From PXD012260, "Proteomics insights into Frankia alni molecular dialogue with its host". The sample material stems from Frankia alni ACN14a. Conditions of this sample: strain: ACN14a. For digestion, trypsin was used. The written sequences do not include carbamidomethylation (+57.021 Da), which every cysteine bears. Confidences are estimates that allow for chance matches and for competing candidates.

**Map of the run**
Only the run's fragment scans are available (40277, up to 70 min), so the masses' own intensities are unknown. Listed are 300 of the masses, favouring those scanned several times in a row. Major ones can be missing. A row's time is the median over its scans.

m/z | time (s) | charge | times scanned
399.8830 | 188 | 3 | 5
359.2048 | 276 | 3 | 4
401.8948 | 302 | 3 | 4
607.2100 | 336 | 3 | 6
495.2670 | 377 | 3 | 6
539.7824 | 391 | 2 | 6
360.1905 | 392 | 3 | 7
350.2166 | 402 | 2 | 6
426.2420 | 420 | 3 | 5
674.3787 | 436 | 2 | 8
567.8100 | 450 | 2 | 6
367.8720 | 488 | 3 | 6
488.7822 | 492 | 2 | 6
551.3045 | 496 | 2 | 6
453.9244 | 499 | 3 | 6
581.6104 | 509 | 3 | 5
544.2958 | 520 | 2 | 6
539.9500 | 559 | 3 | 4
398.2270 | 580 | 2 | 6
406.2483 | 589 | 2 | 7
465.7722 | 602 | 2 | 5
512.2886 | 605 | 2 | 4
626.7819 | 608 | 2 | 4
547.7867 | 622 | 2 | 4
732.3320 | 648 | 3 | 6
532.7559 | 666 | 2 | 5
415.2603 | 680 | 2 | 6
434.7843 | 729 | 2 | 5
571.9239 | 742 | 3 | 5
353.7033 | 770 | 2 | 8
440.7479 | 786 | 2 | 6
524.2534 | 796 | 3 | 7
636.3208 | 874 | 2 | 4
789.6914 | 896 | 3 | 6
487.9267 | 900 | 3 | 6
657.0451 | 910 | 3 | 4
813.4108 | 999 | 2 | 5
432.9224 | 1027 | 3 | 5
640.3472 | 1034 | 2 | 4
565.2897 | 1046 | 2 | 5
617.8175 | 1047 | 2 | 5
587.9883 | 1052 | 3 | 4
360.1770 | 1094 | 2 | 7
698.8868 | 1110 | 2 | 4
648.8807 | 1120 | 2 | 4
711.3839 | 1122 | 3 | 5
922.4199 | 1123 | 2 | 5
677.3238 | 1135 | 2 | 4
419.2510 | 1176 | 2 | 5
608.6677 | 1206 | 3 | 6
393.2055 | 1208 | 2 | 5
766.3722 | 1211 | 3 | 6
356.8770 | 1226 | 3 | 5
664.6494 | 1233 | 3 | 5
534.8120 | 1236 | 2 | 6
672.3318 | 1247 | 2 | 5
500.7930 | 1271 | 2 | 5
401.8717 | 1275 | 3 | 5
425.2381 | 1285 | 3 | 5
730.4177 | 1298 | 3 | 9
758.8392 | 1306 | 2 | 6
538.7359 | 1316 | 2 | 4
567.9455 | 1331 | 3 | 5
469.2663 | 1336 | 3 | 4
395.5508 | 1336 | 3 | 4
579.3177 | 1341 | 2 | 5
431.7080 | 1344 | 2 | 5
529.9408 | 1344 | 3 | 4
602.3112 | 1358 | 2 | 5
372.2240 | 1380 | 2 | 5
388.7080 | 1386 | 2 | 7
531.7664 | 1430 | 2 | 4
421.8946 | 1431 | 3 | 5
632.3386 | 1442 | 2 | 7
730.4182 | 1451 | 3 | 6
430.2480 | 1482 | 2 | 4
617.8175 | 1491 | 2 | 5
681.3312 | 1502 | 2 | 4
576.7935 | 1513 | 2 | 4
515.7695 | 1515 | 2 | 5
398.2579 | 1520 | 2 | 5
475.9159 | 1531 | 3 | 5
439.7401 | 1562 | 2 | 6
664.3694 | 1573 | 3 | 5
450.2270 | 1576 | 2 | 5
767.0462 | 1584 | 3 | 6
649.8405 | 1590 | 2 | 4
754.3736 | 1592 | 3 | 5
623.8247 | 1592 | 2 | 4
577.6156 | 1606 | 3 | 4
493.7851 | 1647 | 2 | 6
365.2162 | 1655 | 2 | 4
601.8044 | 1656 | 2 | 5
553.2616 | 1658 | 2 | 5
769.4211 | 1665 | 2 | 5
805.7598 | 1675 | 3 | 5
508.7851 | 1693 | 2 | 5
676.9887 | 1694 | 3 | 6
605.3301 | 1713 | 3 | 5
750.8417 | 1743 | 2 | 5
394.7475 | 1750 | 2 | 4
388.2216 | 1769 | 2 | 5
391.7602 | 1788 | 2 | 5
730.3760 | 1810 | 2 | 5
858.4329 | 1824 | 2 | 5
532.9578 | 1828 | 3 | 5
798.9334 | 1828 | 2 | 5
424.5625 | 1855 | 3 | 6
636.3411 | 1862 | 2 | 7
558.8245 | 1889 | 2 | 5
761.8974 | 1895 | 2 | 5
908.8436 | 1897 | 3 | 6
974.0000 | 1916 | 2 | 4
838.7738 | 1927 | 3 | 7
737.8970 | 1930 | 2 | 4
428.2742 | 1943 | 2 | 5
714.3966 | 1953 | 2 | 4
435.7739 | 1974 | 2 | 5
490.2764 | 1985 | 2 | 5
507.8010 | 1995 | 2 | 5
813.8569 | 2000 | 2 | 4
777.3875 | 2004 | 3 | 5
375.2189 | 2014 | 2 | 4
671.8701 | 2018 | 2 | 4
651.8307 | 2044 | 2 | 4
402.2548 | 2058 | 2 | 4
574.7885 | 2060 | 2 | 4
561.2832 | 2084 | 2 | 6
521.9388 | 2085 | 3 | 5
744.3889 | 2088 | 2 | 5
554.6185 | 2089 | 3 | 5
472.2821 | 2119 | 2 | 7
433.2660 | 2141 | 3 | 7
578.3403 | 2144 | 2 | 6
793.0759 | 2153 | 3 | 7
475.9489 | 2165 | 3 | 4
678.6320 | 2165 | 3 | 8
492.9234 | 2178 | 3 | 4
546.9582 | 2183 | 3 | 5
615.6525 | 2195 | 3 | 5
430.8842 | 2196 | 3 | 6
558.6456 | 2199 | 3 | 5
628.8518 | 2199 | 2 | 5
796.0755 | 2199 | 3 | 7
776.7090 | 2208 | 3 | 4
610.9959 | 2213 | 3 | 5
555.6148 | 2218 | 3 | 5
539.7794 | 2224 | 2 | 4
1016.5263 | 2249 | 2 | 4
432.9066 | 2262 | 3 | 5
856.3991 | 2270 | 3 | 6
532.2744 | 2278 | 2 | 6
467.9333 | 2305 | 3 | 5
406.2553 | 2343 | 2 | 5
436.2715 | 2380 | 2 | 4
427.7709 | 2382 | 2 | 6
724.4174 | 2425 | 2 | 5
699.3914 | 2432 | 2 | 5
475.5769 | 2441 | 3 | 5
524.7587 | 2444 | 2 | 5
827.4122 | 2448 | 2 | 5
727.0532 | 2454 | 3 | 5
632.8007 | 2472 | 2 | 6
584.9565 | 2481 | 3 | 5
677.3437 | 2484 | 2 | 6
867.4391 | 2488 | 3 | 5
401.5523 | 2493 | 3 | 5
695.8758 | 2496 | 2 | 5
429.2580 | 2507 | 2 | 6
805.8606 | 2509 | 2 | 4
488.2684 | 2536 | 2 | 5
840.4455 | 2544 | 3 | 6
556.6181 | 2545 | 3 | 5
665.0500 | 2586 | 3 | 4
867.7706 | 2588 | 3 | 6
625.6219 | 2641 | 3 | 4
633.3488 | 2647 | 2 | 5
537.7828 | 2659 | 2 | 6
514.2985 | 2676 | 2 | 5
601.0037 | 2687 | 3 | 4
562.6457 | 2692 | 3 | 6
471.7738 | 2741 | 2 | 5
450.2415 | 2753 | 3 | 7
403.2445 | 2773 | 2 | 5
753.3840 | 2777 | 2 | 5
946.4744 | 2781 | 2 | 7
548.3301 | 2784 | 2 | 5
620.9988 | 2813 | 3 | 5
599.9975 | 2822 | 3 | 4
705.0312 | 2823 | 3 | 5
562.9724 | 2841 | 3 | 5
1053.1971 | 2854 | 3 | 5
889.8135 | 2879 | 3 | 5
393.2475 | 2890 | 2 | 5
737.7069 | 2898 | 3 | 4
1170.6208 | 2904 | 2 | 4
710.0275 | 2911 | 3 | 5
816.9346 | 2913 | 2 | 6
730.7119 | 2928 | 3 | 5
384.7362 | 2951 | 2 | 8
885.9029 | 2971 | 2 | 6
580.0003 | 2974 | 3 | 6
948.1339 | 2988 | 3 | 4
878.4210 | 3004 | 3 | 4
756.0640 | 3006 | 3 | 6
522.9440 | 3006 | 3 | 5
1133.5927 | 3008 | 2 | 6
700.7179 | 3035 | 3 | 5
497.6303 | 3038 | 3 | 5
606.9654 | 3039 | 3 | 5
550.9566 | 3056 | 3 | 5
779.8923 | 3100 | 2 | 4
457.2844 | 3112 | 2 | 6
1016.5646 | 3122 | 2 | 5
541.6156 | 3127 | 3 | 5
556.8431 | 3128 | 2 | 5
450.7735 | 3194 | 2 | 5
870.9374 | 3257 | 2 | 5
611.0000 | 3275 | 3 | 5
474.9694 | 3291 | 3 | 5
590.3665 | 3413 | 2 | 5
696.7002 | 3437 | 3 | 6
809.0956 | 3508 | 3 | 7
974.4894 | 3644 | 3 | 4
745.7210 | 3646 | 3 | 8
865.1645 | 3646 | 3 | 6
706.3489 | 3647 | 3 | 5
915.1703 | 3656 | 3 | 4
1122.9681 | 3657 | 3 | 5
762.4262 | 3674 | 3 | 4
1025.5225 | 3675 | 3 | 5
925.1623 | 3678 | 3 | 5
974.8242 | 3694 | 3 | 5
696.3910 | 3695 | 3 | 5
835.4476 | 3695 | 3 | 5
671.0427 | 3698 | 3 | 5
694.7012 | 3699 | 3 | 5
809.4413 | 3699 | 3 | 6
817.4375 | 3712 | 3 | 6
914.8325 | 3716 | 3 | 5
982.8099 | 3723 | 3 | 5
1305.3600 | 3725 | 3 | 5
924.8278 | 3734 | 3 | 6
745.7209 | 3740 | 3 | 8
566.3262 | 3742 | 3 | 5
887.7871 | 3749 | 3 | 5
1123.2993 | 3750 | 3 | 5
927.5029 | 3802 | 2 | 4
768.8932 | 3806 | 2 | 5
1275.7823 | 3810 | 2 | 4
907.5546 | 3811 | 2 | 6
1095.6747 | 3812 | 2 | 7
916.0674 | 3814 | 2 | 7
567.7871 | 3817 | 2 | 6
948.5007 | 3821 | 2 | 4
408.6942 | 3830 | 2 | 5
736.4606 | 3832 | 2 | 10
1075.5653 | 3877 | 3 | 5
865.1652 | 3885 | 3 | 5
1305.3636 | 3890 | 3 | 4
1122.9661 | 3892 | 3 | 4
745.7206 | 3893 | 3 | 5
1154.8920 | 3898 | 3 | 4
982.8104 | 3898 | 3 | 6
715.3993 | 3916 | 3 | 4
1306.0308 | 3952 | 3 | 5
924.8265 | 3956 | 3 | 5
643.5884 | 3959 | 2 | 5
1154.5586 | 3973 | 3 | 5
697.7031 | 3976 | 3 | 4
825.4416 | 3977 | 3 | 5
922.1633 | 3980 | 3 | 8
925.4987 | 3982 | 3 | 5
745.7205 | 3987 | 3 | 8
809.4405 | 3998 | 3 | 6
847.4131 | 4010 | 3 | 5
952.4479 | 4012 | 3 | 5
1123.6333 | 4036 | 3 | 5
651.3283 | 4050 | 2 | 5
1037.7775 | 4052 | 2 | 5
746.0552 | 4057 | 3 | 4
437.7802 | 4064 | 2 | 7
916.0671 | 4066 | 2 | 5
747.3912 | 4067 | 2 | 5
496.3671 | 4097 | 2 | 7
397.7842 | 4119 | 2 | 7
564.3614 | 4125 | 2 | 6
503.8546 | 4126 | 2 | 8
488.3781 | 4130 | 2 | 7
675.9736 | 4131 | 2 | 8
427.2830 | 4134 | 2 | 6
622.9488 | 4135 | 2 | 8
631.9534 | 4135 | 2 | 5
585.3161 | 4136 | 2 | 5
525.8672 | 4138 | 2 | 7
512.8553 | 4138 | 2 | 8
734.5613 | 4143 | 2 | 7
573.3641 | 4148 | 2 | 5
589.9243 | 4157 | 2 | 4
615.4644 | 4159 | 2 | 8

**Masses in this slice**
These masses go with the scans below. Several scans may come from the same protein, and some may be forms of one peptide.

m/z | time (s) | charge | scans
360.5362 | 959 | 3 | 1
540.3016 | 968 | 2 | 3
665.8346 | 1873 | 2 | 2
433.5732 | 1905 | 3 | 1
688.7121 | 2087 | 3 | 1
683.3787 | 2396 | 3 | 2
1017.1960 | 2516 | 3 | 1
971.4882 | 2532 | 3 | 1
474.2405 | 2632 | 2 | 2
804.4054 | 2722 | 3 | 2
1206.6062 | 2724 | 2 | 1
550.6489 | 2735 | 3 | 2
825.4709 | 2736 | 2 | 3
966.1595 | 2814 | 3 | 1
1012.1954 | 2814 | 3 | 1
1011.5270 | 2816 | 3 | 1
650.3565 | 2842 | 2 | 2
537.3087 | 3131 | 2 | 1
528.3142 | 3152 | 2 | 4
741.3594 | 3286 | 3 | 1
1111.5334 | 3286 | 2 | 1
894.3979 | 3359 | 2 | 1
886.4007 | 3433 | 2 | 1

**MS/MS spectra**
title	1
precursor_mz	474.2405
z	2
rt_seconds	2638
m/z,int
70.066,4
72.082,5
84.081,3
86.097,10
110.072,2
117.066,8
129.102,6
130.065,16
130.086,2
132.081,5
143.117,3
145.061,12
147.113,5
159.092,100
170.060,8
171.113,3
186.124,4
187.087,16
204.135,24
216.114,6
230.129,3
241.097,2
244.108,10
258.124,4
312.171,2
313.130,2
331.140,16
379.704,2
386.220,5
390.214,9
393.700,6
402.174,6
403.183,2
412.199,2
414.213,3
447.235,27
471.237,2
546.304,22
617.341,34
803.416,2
Fragment ions: 147.113 [y1 +K], 204.135 [y2 +G], 390.214 [y3 +W], 447.235 [y4 +G], 546.304 [y5 +V], 617.341 [y6 +A], 803.416 [y7 +W], 145.061 [b2 +SG], 331.140 [b3 +W], 402.174 [b4 +A], 129.102 [y1-H2O], 130.086 [y1-NH3], 186.124 [y2-H2O], 393.700 [y7-NH3²⁺], 313.130 [b3-H2O], 117.066 [a2], 143.117 [internal AV-CO], 171.113 [internal AV], 216.114 [internal GW-CO], 230.129 [internal WA-CO], 244.108 [internal GW], 258.124 [internal WA], 414.213 [internal GWAV], 72.082 [imm(V)], 84.081 [imm(K-NH3)], 159.092 [imm(W)]
Sequence: SGWAVGWGK
How sure: 0.99
Source protein: Aminomethyltransferase (gcvT, Q0RFF6)

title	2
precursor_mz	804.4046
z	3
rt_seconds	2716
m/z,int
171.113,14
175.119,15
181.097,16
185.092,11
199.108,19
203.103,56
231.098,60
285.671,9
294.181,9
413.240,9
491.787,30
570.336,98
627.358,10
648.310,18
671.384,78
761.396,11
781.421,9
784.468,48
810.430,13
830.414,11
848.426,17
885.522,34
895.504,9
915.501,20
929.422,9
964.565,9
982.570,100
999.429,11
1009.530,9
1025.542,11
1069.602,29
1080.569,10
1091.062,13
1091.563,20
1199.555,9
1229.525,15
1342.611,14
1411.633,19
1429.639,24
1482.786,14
Fragment ions: 175.119 [y1 +R], 570.336 [y5], 285.671 [y5²⁺], 671.384 [y6 +T], 784.468 [y7 +I], 885.522 [y8 +T], 982.570 [y9 +P], 491.787 [y9²⁺], 1069.602 [y10 +S], 1482.786 [y14], 810.430 [y15²⁺ +H], 915.501 [y17²⁺ +PL], 1025.542 [y19²⁺ +GY], 1091.062 [y20²⁺ +M], 231.098 [b2 +TE], 929.422 [b8], 1229.525 [b11 +GQD], 1342.611 [b12 +L], 1429.639 [b13 +S], 964.565 [y9-H2O], 1411.633 [b13-H2O], 203.103 [a2], 171.113 [internal PT-CO], 181.097 [internal PT-H2O], 185.092 [internal SP], 199.108 [internal PT], 413.240 [internal PTIT], 648.310 [internal PLHGQD], 1091.563 [y20²⁺ iso1]
Sequence: TEMGYPLHGQDLSPTITPVQAR
How sure: 0.99
Source protein: Aminomethyltransferase (gcvT, Q0RFF6)

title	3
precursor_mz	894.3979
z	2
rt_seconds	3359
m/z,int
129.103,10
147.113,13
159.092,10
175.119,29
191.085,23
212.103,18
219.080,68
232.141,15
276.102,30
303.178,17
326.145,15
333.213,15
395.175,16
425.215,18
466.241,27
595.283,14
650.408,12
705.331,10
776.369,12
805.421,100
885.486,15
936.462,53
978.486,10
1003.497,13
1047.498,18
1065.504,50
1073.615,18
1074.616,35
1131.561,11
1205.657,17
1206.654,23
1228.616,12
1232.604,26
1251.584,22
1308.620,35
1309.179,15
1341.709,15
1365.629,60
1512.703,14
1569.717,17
Fragment ions: 175.119 [y1 +R], 232.141 [y2 +G], 303.178 [y3 +A], 466.241 [y4 +Y], 595.283 [y5 +E], 805.421 [y7 +PI], 936.462 [y8 +M], 1065.504 [y9 +E], 1251.584 [y10 +W], 1365.629 [y12 +GG], 1512.703 [y13 +F], 1569.717 [y14 +G], 219.080 [b2 +M[Oxidation]A], 276.102 [b3 +G], 1047.498 [y9-H2O], 212.103 [b3-CH4SO], 191.085 [a2], 159.092 [imm(W)]
Sequence: M[Oxidation]AGFGGWEMPIEYAGR
How sure: 0.99
Source protein: Aminomethyltransferase (gcvT, Q0RFF6)

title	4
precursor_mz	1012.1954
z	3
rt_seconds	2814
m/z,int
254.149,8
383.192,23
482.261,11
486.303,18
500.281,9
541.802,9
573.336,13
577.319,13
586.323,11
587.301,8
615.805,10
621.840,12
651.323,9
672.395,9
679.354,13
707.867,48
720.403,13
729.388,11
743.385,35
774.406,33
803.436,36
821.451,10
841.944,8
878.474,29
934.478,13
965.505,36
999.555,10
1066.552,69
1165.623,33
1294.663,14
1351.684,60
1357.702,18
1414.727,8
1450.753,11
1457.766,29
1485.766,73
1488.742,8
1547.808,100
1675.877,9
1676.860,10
Fragment ions: 486.303 [y4], 573.336 [y5 +S], 720.403 [y6 +F], 821.451 [y7 +T], 878.474 [y8 +G], 965.505 [y9 +S], 1066.552 [y10 +T], 1165.623 [y11 +V], 1294.663 [y12 +E], 1351.684 [y13 +G], 1450.753 [y14 +V], 1547.808 [y15 +P], 774.406 [y15²⁺], 1675.877 [y17 +GA], 672.395 [b6], 803.436 [b7 +M], 999.555 [b9 +PV], 500.281 [b9²⁺], 586.323 [b11²⁺ +TA], 621.840 [b12²⁺ +A], 1357.702 [b13 +D], 679.354 [b13²⁺], 1414.727 [b14 +G], 707.867 [b14²⁺], 1485.766 [b15 +A], 743.385 [b15²⁺], 934.478 [b19²⁺], 541.802 [b10-H2O²⁺], 577.319 [b11-H2O²⁺], 1457.766 [a15], 254.149 [internal PVG], 383.192 [internal PVGE], 482.261 [internal PVGEV]
Sequence: AIPRPHMPVTAADGAPVGEVTSGTFSPTLR isolated at M+2
How sure: 0.99
Source protein: Aminomethyltransferase (gcvT, Q0RFF6)

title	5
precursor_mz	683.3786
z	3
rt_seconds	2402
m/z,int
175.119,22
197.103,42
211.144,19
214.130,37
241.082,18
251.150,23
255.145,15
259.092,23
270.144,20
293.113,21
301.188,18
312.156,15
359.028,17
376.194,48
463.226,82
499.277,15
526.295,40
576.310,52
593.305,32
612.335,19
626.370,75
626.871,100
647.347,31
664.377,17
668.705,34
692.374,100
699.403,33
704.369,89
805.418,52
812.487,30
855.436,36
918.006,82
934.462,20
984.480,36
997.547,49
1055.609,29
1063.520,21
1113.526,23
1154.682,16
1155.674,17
Fragment ions: 175.119 [y1 +R], 997.547 [y9], 499.277 [y9²⁺], 918.006 [y17²⁺], 612.335 [y17³⁺], 214.130 [b2 +GR], 526.295 [b10²⁺], 255.145 [y2-NH3], 197.103 [b2-NH3]
Sequence: GRPGPMTVVRPPFVPSTPR
How sure: 0.60
Close rivals: another sequence or form, probability 0.40
Source protein: Aminomethyltransferase (gcvT, Q0RFF6), if the peptide is right
Another precursor seems to contribute: HLVENVYEEETGALSGSGR [z=3] - 251.150 [b2], 376.194 [y4], 463.226 [y5], 576.310 [y6], 593.305 [b5], 647.347 [y7], 692.374 [b6], 704.369 [y8], 805.418 [y9], 855.436 [b7], 934.462 [y10], 984.480 [b8], 1113.526 [b9]

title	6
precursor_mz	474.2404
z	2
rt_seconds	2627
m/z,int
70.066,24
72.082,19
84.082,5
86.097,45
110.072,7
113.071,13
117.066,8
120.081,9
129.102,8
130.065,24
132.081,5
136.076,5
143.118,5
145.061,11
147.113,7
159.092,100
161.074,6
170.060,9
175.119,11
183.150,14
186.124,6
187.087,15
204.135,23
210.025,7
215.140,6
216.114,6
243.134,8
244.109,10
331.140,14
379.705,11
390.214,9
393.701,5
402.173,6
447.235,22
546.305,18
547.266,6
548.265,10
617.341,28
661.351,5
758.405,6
The same precursor as scan 1 and at about the same time. The peaks in common include scan 1's b3, b4, y1, y2, y3, y4, y5 and y6.
Fragment ions: 147.113 [y1 +K], 204.135 [y2 +G], 390.214 [y3 +W], 447.235 [y4 +G], 546.305 [y5 +V], 617.341 [y6 +A], 145.061 [b2 +SG], 331.140 [b3 +W], 402.173 [b4 +A], 129.102 [y1-H2O], 186.124 [y2-H2O], 393.701 [y7-NH3²⁺], 117.066 [a2], 216.114 [internal GW-CO], 244.109 [internal GW], 72.082 [imm(V)], 84.082 [imm(K-NH3)], 159.092 [imm(W)]
Sequence: SGWAVGWGK
How sure: 0.99
Source protein: Aminomethyltransferase (gcvT, Q0RFF6)

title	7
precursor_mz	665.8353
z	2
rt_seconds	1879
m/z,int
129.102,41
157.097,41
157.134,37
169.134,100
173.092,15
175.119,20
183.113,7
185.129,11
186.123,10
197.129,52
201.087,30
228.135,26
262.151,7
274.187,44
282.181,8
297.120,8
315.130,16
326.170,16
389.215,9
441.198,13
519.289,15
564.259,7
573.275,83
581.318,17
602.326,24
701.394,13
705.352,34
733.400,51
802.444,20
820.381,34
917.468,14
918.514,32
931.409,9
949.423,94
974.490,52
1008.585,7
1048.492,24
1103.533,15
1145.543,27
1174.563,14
Fragment ions: 175.119 [y1 +R], 274.187 [y2 +V], 389.215 [y3 +D], 602.326 [y5 +NV], 701.394 [y6 +V], 802.444 [y7 +T], 917.468 [y8 +D], 974.490 [y9 +G], 1103.533 [y10 +E], 1174.563 [y11 +A], 157.097 [b2 +GV], 228.135 [b3 +A], 129.102 [a2]
Sequence: GVAEGDTVNVDVR
How sure: 0.99
Source protein: Aminomethyltransferase (gcvT, Q0RFF6)
Another precursor seems to contribute: ALPVEDGESAVSR [z=2] - 185.129 [b2], 262.151 [y2], 282.181 [b3], 519.289 [y5], 705.352 [y7], 820.381 [y8], 949.423 [y9], 1048.492 [y10], 1145.543 [y11]

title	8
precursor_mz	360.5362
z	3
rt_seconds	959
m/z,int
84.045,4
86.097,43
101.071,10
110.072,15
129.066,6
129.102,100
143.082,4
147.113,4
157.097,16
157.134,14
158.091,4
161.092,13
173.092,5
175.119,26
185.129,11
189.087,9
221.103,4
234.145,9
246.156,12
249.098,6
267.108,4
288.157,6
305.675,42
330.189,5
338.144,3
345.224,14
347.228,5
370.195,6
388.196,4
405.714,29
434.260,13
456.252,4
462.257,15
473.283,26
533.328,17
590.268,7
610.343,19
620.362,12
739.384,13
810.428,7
Fragment ions: 175.119 [y1 +R], 345.224 [y3 +AV], 473.283 [y4 +Q], 610.343 [y5 +H], 305.675 [y5²⁺], 739.384 [y6 +E], 370.195 [y6²⁺], 810.428 [y7 +A], 405.714 [y7²⁺], 462.257 [y8²⁺ +L], 157.097 [b2 +GV], 158.091 [y1-NH3], 456.252 [y4-NH3], 129.102 [a2], 157.134 [internal LA-CO], 185.129 [internal LA], 249.098 [internal EH-H2O], 267.108 [internal EH], 338.144 [internal AEH], 84.045 [imm(E-H2O)], 86.097 [imm(L/I)], 101.071 [imm(Q)], 110.072 [imm(H)]
Sequence: GVLAEHQAVR
How sure: 0.99
Source protein: Aminomethyltransferase (gcvT, Q0RFF6)

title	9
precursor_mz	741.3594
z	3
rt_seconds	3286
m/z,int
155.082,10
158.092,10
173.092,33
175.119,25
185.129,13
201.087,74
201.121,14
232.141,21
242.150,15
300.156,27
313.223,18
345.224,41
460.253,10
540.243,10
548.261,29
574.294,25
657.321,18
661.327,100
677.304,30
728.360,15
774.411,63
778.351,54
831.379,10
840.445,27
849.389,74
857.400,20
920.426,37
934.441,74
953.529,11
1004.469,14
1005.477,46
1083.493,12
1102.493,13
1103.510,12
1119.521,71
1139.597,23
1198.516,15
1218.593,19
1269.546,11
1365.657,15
Fragment ions: 175.119 [y1 +R], 232.141 [y2 +G], 345.224 [y3 +L], 460.253 [y4 +D], 574.294 [y5 +N], 661.327 [y6 +S], 774.411 [y7 +L], 934.441 [y8 +C], 1005.477 [y9 +A], 1119.521 [y10 +N], 1218.593 [y11 +V], 1365.657 [y12 +F], 201.087 [b2 +AE], 300.156 [b3 +V], 657.321 [b8], 728.360 [b9 +A], 857.400 [b10 +E], 1004.469 [b11 +F], 158.092 [y1-NH3], 1102.493 [y10-NH3], 173.092 [a2]
Sequence: AEVTGAGAAEFVNACLSNDLGR
How sure: 0.90
Source protein: Aminomethyltransferase (gcvT, Q0RFF6)

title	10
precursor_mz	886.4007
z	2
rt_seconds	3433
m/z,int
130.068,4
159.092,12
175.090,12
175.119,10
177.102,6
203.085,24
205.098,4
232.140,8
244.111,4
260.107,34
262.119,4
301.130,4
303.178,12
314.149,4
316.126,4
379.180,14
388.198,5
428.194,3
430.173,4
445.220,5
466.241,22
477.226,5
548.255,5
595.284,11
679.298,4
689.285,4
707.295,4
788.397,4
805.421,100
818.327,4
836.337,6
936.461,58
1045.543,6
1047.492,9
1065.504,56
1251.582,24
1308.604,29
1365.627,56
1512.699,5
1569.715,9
Against scan 3, this peptide measures about 15.99 Da lighter. Shared peaks include that scan's y5, y7, y8, y9, y10, y12, y13 and y14. Shifted by that mass: that scan's b2 to 203.085, b3 to 260.107.
Fragment ions: 175.119 [y1 +R], 232.140 [y2 +G], 303.178 [y3 +A], 466.241 [y4 +Y], 595.284 [y5 +E], 805.421 [y7 +PI], 936.461 [y8 +M], 1065.504 [y9 +E], 1251.582 [y10 +W], 1308.604 [y11 +G], 1365.627 [y12 +G], 1512.699 [y13 +F], 1569.715 [y14 +G], 203.085 [b2 +MA], 260.107 [b3 +G], 707.295 [b7], 836.337 [b8 +E], 788.397 [y7-NH3], 1047.492 [y9-H2O], 689.285 [b7-H2O], 818.327 [b8-H2O], 175.090 [a2], 679.298 [a7], 177.102 [internal GF-CO], 205.098 [internal GF], 262.119 [internal GFG], 301.130 [internal GGW], 430.173 [internal GGWE], 159.092 [imm(W)]
Sequence: MAGFGGWEMPIEYAGR
How sure: 0.99
Source protein: Aminomethyltransferase (gcvT, Q0RFF6)

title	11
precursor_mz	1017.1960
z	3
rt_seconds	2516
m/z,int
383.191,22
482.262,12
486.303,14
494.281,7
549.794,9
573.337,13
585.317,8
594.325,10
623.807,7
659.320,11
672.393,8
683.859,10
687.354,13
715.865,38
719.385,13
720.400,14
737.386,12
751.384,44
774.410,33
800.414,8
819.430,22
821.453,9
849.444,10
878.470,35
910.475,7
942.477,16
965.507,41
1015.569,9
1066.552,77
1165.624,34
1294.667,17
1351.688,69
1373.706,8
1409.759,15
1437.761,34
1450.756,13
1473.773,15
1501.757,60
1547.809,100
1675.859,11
Fragment ions: 486.303 [y4], 573.337 [y5 +S], 720.400 [y6 +F], 821.453 [y7 +T], 878.470 [y8 +G], 965.507 [y9 +S], 1066.552 [y10 +T], 1165.624 [y11 +V], 1294.667 [y12 +E], 1351.688 [y13 +G], 1450.756 [y14 +V], 1547.809 [y15 +P], 774.410 [y15²⁺], 1675.859 [y17 +GA], 672.393 [b6], 819.430 [b7 +M[Oxidation]], 594.325 [b11²⁺], 1373.706 [b13 +AD], 687.354 [b13²⁺], 715.865 [b14²⁺ +G], 1501.757 [b15 +A], 751.384 [b15²⁺], 849.444 [b17²⁺ +PV], 942.477 [b19²⁺ +GE], 549.794 [b10-H2O²⁺], 585.317 [b11-H2O²⁺], 1437.761 [b15-CH4SO], 1473.773 [a15], 383.191 [internal PVGE], 482.262 [internal PVGEV]
Sequence: AIPRPHM[Oxidation]PVTAADGAPVGEVTSGTFSPTLR isolated at M+1
How sure: 0.98
Source protein: Aminomethyltransferase (gcvT, Q0RFF6)

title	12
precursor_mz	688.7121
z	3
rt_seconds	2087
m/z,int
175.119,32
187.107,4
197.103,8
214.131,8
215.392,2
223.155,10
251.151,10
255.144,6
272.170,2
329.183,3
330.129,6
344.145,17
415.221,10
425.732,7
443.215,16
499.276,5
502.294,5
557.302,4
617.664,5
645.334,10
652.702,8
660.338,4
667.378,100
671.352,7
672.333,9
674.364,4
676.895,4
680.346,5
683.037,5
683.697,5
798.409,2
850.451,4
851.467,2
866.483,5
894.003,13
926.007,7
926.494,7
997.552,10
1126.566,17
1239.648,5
Fragment ions: 175.119 [y1 +R], 272.170 [y2 +P], 557.302 [y5 +PST], 997.552 [y9], 499.276 [y9²⁺], 926.007 [y17²⁺], 214.131 [b2 +GR], 255.144 [y2-NH3], 667.378 [y12-H2O²⁺], 894.003 [y17-CH4SO²⁺], 197.103 [b2-NH3], 683.037 [p-NH3³⁺]
Sequence: GRPGPM[Oxidation]TVVRPPFVPSTPR
How sure: 0.90
Source protein: Aminomethyltransferase (gcvT, Q0RFF6)

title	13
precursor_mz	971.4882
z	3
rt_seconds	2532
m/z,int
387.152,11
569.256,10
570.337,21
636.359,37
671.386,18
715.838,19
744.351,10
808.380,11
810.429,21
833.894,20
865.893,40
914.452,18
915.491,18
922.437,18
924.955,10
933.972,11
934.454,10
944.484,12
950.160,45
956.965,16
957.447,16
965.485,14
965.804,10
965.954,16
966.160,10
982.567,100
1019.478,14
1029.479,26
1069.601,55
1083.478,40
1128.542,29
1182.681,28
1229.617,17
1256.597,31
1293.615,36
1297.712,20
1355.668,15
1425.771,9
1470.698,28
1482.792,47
Against scan 2, the neutral mass is about 501.25 Da heavier. The peaks in common include that scan's y5, y6, y9, y10, y14, y15²⁺ and y17²⁺.
Fragment ions: 570.337 [y5], 671.386 [y6 +T], 982.567 [y9 +PTI], 1069.601 [y10 +S], 1182.681 [y11 +L], 1297.712 [y12 +D], 1425.771 [y13 +Q], 1482.792 [y14 +G], 810.429 [y15²⁺ +H], 915.491 [y17²⁺ +PL], 1083.478 [b9], 1293.615 [b11 +PL], 715.838 [b12²⁺ +H], 744.351 [b13²⁺ +G], 808.380 [b14²⁺ +Q], 865.893 [b15²⁺ +D], 922.437 [b16²⁺ +L], 965.954 [b17²⁺ +S], 1019.478 [b9-CH4SO], 1229.617 [b11-CH4SO], 957.447 [b17-NH3²⁺], 950.160 [p-CH4SO³⁺], 965.485 [p-H2O³⁺]
Sequence: DTLRTEM[Oxidation]GYPLHGQDLSPTITPVQAR
How sure: 0.90
Source protein: Aminomethyltransferase (gcvT, Q0RFF6)
Another precursor seems to contribute: TVDGVDVQVDYDGPGLHR [z=2] - 636.359 [y6], 914.452 [y8], 1029.479 [y9], 1128.542 [y10], 1256.597 [y11], 1355.668 [y12], 1470.698 [y13]

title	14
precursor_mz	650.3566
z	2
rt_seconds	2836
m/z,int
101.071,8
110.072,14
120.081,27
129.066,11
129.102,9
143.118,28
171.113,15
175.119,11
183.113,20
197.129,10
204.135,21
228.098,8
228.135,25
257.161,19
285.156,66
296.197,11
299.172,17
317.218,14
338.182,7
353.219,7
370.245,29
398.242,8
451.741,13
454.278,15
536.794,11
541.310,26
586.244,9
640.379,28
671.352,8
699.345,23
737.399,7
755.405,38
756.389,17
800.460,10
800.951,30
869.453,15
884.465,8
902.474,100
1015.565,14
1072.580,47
Fragment ions: 204.135 [y2 +GK], 317.218 [y3 +L], 454.278 [y4 +H], 541.310 [y5 +S], 640.379 [y6 +V], 755.405 [y7 +D], 902.474 [y8 +F], 451.741 [y8²⁺], 1015.565 [y9 +I], 1072.580 [y10 +G], 536.794 [y10²⁺], 129.066 [b2 +GA], 228.135 [b3 +V], 285.156 [b4 +G], 398.242 [b5 +I], 129.102 [y1-H2O], 737.399 [y7-H2O], 884.465 [y8-H2O], 101.071 [a2], 257.161 [a4], 370.245 [a5], 143.118 [internal AV-CO], 171.113 [internal AV], 338.182 [internal SHL], 110.072 [imm(H)], 120.081 [imm(F)]
Sequence: GAVGIFDVSHLGK
How sure: 0.99
Source protein: Aminomethyltransferase (gcvT, Q0RFF6)

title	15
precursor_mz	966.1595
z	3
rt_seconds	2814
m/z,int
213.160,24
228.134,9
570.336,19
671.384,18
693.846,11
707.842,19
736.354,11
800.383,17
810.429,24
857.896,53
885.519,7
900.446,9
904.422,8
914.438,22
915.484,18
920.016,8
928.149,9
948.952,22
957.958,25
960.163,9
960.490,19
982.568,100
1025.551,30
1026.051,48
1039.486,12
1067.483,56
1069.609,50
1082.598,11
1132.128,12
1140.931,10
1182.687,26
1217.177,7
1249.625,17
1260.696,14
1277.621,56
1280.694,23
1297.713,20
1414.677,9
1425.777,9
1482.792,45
Against scan 13, the neutral mass is about 15.99 Da lighter. Shared peaks include that scan's y6, y9, y10, y11, y12, y13, y14 and y15²⁺. Moved by the same mass, divided by the ion's charge: scan 13's b9 to 1067.483, b11 to 1277.621, b12²⁺ to 707.842, b13²⁺ to 736.354, b14²⁺ to 800.383.
Fragment ions: 570.336 [y5], 671.384 [y6 +T], 885.519 [y8 +TI], 982.568 [y9 +P], 1069.609 [y10 +S], 1182.687 [y11 +L], 1297.713 [y12 +D], 1425.777 [y13 +Q], 1482.792 [y14 +G], 810.429 [y15²⁺ +H], 904.422 [b8], 1067.483 [b9 +Y], 1277.621 [b11 +PL], 1414.677 [b12 +H], 707.842 [b12²⁺], 736.354 [b13²⁺ +G], 800.383 [b14²⁺ +Q], 857.896 [b15²⁺ +D], 914.438 [b16²⁺ +L], 957.958 [b17²⁺ +S], 1280.694 [y12-NH3], 948.952 [b17-H2O²⁺], 1039.486 [a9], 1249.625 [a11], 960.163 [p-H2O³⁺], 960.490 [p-NH3³⁺], 228.134 [internal VQ]
Sequence: DTLRTEMGYPLHGQDLSPTITPVQAR
How sure: 0.99
Source protein: Aminomethyltransferase (gcvT, Q0RFF6)

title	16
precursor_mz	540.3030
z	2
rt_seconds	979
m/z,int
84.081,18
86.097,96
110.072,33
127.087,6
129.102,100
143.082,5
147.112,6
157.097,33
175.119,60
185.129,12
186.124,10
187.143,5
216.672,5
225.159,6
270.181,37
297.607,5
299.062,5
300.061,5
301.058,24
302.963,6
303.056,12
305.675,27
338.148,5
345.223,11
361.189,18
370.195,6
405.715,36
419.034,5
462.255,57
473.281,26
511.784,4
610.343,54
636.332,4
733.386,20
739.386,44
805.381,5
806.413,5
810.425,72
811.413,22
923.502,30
The same neutral mass as scan 8, in a different charge state and at about the same time. Shared peaks include scan 8's y4, y5, y5²⁺, y6, y6²⁺, y7, y7²⁺ and y8²⁺.
Fragment ions: 175.119 [y1 +R], 345.223 [y3 +AV], 473.281 [y4 +Q], 610.343 [y5 +H], 305.675 [y5²⁺], 739.386 [y6 +E], 370.195 [y6²⁺], 810.425 [y7 +A], 405.715 [y7²⁺], 923.502 [y8 +L], 462.255 [y8²⁺], 511.784 [y9²⁺ +V], 157.097 [b2 +GV], 270.181 [b3 +L], 806.413 [b8], 361.189 [y6-H2O²⁺], 129.102 [a2], 185.129 [internal LA], 338.148 [internal AEH], 86.097 [imm(L/I)], 110.072 [imm(H)]
Sequence: GVLAEHQAVR
How sure: 0.99
Source protein: Aminomethyltransferase (gcvT, Q0RFF6)

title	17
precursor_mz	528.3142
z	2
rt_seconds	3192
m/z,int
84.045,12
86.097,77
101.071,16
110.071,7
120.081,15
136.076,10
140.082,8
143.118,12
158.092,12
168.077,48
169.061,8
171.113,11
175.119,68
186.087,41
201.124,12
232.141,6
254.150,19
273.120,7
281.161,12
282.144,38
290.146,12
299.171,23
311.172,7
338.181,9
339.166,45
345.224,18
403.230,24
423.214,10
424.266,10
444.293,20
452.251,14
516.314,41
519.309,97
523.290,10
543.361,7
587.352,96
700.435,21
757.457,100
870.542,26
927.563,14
Fragment ions: 175.119 [y1 +R], 290.146 [y2 +D], 403.230 [y3 +L], 516.314 [y4 +L], 587.352 [y5 +A], 700.435 [y6 +L], 757.457 [y7 +G], 870.542 [y8 +I], 927.563 [y9 +G], 186.087 [b2 +QG], 299.171 [b3 +I], 273.120 [y2-NH3], 168.077 [b2-H2O], 169.061 [b2-NH3], 281.161 [b3-H2O], 282.144 [b3-NH3], 338.181 [b4-H2O], 339.166 [b4-NH3], 452.251 [b5-NH3], 523.290 [b6-NH3], 101.071 [a1], 158.092 [a2], 519.309 [p-H2O²⁺], 143.118 [internal GI-CO], 171.113 [internal GI], 84.045 [imm(Q-NH3)], 86.097 [imm(L/I)]
Sequence: QGIGLALLDR
How sure: 0.99
Source protein: Aminomethyltransferase (gcvT, Q0RFF6)

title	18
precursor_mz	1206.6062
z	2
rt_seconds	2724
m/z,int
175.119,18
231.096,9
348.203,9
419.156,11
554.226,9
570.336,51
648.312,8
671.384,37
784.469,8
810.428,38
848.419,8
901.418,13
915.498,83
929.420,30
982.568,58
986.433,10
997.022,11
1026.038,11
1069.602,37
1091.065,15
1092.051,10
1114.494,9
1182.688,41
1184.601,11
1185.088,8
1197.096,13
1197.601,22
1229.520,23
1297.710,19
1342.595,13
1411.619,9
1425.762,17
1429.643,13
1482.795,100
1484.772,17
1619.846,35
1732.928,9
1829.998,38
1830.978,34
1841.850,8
Fragment ions: 175.119 [y1 +R], 570.336 [y5], 671.384 [y6 +T], 784.469 [y7 +I], 982.568 [y9 +PT], 1069.602 [y10 +S], 1182.688 [y11 +L], 1297.710 [y12 +D], 1425.762 [y13 +Q], 1482.795 [y14 +G], 1619.846 [y15 +H], 810.428 [y15²⁺], 1732.928 [y16 +L], 1829.998 [y17 +P], 915.498 [y17²⁺], 997.022 [y18²⁺ +Y], 1091.065 [y20²⁺ +MG], 231.096 [b2 +TE], 419.156 [b4 +MG], 929.420 [b8], 986.433 [b9 +G], 1114.494 [b10 +Q], 1229.520 [b11 +D], 1342.595 [b12 +L], 1429.643 [b13 +S], 1841.850 [b17], 1411.619 [b13-H2O], 901.418 [a8], 1197.096 [p-H2O²⁺], 1197.601 [p-NH3²⁺], 348.203 [internal PLH], 648.312 [internal PLHGQD]
Sequence: TEMGYPLHGQDLSPTITPVQAR isolated at M+1
How sure: 0.99
Source protein: Aminomethyltransferase (gcvT, Q0RFF6)

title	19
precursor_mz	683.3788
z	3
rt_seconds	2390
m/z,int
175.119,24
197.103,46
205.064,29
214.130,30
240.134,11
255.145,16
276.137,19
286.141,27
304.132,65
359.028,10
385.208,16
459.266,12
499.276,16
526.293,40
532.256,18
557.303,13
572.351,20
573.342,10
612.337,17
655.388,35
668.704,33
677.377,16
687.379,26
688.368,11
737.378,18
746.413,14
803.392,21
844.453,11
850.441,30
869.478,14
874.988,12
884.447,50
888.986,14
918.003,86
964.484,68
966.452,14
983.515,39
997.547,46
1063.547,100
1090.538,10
Against scan 12, this peptide measures about 16.00 Da lighter. Shared peaks include scan 12's b2, y1, y5, y9 and y9²⁺. Moved by the same mass, divided by the ion's charge: scan 12's y17²⁺ to 918.003.
Fragment ions: 175.119 [y1 +R], 557.303 [y5], 997.547 [y9], 499.276 [y9²⁺], 869.478 [y16²⁺], 918.003 [y17²⁺ +P], 612.337 [y17³⁺], 214.130 [b2 +GR], 526.293 [b10²⁺], 746.413 [b14²⁺], 888.986 [b17²⁺ +PST], 255.145 [y2-NH3], 197.103 [b2-NH3], 688.368 [b13-NH3²⁺], 677.377 [p-H2O³⁺]
Sequence: GRPGPMTVVRPPFVPSTPR
How sure: 0.90
Source protein: Aminomethyltransferase (gcvT, Q0RFF6)
Another precursor seems to contribute: VDAVVFTSSSTVR [z=2] - 286.141 [b3], 385.208 [b4], 737.378 [y7], 884.447 [y8], 983.515 [y9]

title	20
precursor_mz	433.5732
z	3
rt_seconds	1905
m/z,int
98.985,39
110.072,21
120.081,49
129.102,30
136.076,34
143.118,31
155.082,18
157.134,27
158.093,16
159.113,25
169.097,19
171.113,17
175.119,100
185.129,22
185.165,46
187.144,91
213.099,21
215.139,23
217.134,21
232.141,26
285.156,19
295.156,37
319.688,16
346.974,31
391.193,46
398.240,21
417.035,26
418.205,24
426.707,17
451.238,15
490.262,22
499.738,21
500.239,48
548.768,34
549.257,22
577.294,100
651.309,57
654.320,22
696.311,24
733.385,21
Fragment ions: 175.119 [y1 +R], 391.193 [y3 +TD], 490.262 [y4 +V], 577.294 [y5 +S], 733.385 [y7 +GV], 451.238 [y9²⁺ +PA], 185.129 [b2 +LA], 398.240 [b5 +AAA], 158.093 [y1-NH3], 157.134 [a2], 285.156 [internal AAAA]
Sequence: LAAAAPAGVSVTDR
How sure: 0.99
Source protein: Aminomethyltransferase (gcvT, Q0RFF6)

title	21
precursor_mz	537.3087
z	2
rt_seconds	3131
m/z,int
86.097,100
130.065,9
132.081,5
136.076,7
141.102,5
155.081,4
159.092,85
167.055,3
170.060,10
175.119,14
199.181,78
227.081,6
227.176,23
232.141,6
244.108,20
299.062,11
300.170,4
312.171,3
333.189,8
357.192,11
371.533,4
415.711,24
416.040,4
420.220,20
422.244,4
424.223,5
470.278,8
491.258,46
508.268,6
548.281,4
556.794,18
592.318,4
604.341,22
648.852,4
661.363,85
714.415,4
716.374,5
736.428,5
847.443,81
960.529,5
Fragment ions: 175.119 [y1 +R], 232.141 [y2 +G], 333.189 [y3 +T], 420.220 [y4 +S], 491.258 [y5 +A], 604.341 [y6 +L], 661.363 [y7 +G], 847.443 [y8 +W], 424.223 [y8²⁺], 960.529 [y9 +L], 227.176 [b2 +LL], 470.278 [b4 +WG], 415.711 [y8-NH3²⁺], 199.181 [a2], 244.108 [internal WG], 300.170 [internal LW], 357.192 [internal LWG], 86.097 [imm(L/I)], 159.092 [imm(W)]
Sequence: LLWGLASTGR
How sure: 0.99
Source protein: Aminomethyltransferase (gcvT, Q0RFF6)

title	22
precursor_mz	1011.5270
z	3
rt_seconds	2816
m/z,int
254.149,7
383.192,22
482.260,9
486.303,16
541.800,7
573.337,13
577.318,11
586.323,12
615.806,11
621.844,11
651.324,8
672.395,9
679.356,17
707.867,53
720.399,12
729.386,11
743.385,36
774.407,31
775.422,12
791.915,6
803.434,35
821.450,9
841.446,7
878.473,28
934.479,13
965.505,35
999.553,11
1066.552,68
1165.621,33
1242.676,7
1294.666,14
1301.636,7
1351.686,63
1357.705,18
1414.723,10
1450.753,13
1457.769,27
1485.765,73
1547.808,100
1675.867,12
Fragment ions: 486.303 [y4], 573.337 [y5 +S], 720.399 [y6 +F], 821.450 [y7 +T], 878.473 [y8 +G], 965.505 [y9 +S], 1066.552 [y10 +T], 1165.621 [y11 +V], 1294.666 [y12 +E], 1351.686 [y13 +G], 1450.753 [y14 +V], 1547.808 [y15 +P], 774.407 [y15²⁺], 1675.867 [y17 +GA], 672.395 [b6], 803.434 [b7 +M], 999.553 [b9 +PV], 586.323 [b11²⁺ +TA], 1242.676 [b12 +A], 621.844 [b12²⁺], 1357.705 [b13 +D], 679.356 [b13²⁺], 1414.723 [b14 +G], 707.867 [b14²⁺], 1485.765 [b15 +A], 743.385 [b15²⁺], 791.915 [b16²⁺ +P], 841.446 [b17²⁺ +V], 934.479 [b19²⁺ +GE], 541.800 [b10-H2O²⁺], 577.318 [b11-H2O²⁺], 1457.769 [a15], 254.149 [internal PVG], 383.192 [internal PVGE], 482.260 [internal PVGEV]
Sequence: AIPRPHMPVTAADGAPVGEVTSGTFSPTLR
How sure: 0.99
Source protein: Aminomethyltransferase (gcvT, Q0RFF6)

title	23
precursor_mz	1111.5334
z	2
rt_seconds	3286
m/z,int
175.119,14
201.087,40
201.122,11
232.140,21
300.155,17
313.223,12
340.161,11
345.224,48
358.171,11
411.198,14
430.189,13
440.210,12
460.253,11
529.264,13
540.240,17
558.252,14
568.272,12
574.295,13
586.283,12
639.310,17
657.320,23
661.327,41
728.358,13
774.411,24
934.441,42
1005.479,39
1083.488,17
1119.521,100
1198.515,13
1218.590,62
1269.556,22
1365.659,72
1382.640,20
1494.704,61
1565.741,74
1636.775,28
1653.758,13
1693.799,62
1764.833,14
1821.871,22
Same neutral mass as scan 9, at another charge and at about the same time. Shared peaks include that scan's y5, y6, y7, y8, y9, y10, y11 and y12.
Fragment ions: 175.119 [y1 +R], 232.140 [y2 +G], 345.224 [y3 +L], 460.253 [y4 +D], 574.295 [y5 +N], 661.327 [y6 +S], 774.411 [y7 +L], 934.441 [y8 +C], 1005.479 [y9 +A], 1119.521 [y10 +N], 1218.590 [y11 +V], 1365.659 [y12 +F], 1494.704 [y13 +E], 1565.741 [y14 +A], 1636.775 [y15 +A], 1693.799 [y16 +G], 1764.833 [y17 +A], 1821.871 [y18 +G], 201.087 [b2 +AE], 300.155 [b3 +V], 529.264 [b6 +TGA], 586.283 [b7 +G], 657.320 [b8 +A], 728.358 [b9 +A], 440.210 [b5-H2O], 568.272 [b7-H2O], 639.310 [b8-H2O], 201.122 [internal VT]
Sequence: AEVTGAGAAEFVNACLSNDLGR
How sure: 0.99
Source protein: Aminomethyltransferase (gcvT, Q0RFF6)

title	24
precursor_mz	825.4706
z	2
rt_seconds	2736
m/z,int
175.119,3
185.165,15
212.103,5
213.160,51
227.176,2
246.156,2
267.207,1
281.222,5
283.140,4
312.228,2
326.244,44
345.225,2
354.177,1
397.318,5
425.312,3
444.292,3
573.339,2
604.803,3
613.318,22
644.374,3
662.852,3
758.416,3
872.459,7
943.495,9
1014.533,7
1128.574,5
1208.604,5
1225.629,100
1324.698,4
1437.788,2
Fragment ions: 175.119 [y1 +R], 246.156 [y2 +A], 345.225 [y3 +V], 444.292 [y4 +V], 573.339 [y5 +E], 644.374 [y6 +A], 758.416 [y7 +N], 872.459 [y8 +N], 943.495 [y9 +A], 1014.533 [y10 +A], 1128.574 [y11 +N], 1225.629 [y12 +P], 613.318 [y12²⁺], 1324.698 [y13 +V], 662.852 [y13²⁺], 1437.788 [y14 +L], 213.160 [b2 +VL], 326.244 [b3 +L], 425.312 [b4 +V], 1208.604 [y12-NH3], 604.803 [y12-NH3²⁺], 185.165 [a2], 397.318 [a4], 212.103 [internal PN], 227.176 [internal LL], 283.140 [internal PNA], 354.177 [internal PNAA]
Sequence: VLLVPNAANNAEVVAR
How sure: 0.99
Source protein: Aminomethyltransferase (gcvT, Q0RFF6)

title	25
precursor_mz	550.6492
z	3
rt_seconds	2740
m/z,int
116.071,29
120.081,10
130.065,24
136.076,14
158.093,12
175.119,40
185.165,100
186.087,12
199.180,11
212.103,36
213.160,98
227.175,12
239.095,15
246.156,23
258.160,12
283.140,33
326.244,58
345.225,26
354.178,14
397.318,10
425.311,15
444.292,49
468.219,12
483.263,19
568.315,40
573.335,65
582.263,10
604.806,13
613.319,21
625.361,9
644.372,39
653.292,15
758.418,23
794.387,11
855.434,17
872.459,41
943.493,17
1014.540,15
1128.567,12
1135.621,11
Same neutral mass as scan 24, at another charge and at about the same time. The peaks in common include that scan's y5, y6, y7, y8, y9, y10, y11 and y12²⁺.
Fragment ions: 175.119 [y1 +R], 246.156 [y2 +A], 345.225 [y3 +V], 444.292 [y4 +V], 573.335 [y5 +E], 644.372 [y6 +A], 758.418 [y7 +N], 872.459 [y8 +N], 943.493 [y9 +A], 1014.540 [y10 +A], 1128.567 [y11 +N], 613.319 [y12²⁺ +P], 213.160 [b2 +VL], 326.244 [b3 +L], 425.311 [b4 +V], 158.093 [y1-NH3], 855.434 [y8-NH3], 604.806 [y12-NH3²⁺], 185.165 [a2], 397.318 [a4], 186.087 [internal NA], 199.180 [internal LL-CO], 212.103 [internal PN], 227.175 [internal LL], 283.140 [internal PNA], 354.178 [internal PNAA], 468.219 [internal PNAAN], 582.263 [internal PNAANN]
Sequence: VLLVPNAANNAEVVAR
How sure: 0.99
Source protein: Aminomethyltransferase (gcvT, Q0RFF6)

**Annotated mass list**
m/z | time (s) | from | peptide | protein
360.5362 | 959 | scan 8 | GVLAEHQAVR | gcvT
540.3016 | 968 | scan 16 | GVLAEHQAVR | gcvT
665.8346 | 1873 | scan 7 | GVAEGDTVNVDVR | gcvT
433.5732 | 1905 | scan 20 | LAAAAPAGVSVTDR | gcvT
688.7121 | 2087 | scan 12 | GRPGPM[Oxidation]TVVRPPFVPSTPR | gcvT
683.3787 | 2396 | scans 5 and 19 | GRPGPMTVVRPPFVPSTPR | gcvT
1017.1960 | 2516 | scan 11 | AIPRPHM[Oxidation]PVTAADGAPVGEVTSGTFSPTLR isolated at M+1 | gcvT
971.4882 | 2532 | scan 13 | DTLRTEM[Oxidation]GYPLHGQDLSPTITPVQAR | gcvT
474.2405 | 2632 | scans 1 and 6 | SGWAVGWGK | gcvT
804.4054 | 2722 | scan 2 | TEMGYPLHGQDLSPTITPVQAR | gcvT
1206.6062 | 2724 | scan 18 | TEMGYPLHGQDLSPTITPVQAR isolated at M+1 | gcvT
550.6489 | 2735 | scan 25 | VLLVPNAANNAEVVAR | gcvT
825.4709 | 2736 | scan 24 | VLLVPNAANNAEVVAR | gcvT
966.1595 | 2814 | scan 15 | DTLRTEMGYPLHGQDLSPTITPVQAR | gcvT
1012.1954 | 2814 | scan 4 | AIPRPHMPVTAADGAPVGEVTSGTFSPTLR isolated at M+2 | gcvT
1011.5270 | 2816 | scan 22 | AIPRPHMPVTAADGAPVGEVTSGTFSPTLR | gcvT
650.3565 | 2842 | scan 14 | GAVGIFDVSHLGK | gcvT
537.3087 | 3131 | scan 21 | LLWGLASTGR | gcvT
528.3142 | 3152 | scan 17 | QGIGLALLDR | gcvT
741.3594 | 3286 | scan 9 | AEVTGAGAAEFVNACLSNDLGR | gcvT
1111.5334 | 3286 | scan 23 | AEVTGAGAAEFVNACLSNDLGR | gcvT
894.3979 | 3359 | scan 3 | M[Oxidation]AGFGGWEMPIEYAGR | gcvT
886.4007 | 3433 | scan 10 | MAGFGGWEMPIEYAGR | gcvT

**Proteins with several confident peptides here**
- Scans 1, 2, 3, 4, 6, 7, 8, 9, 10, 11, 12, 13, 14, 15, 16, 17, 18, 19, 20, 21, 22, 23, 24 and 25: 14 peptides of Aminomethyltransferase (gcvT, Q0RFF6). These scans cover residues 20-80, 112-141, 230-264 and 284-365 of its 365 residues. Scan 5 may belong here too.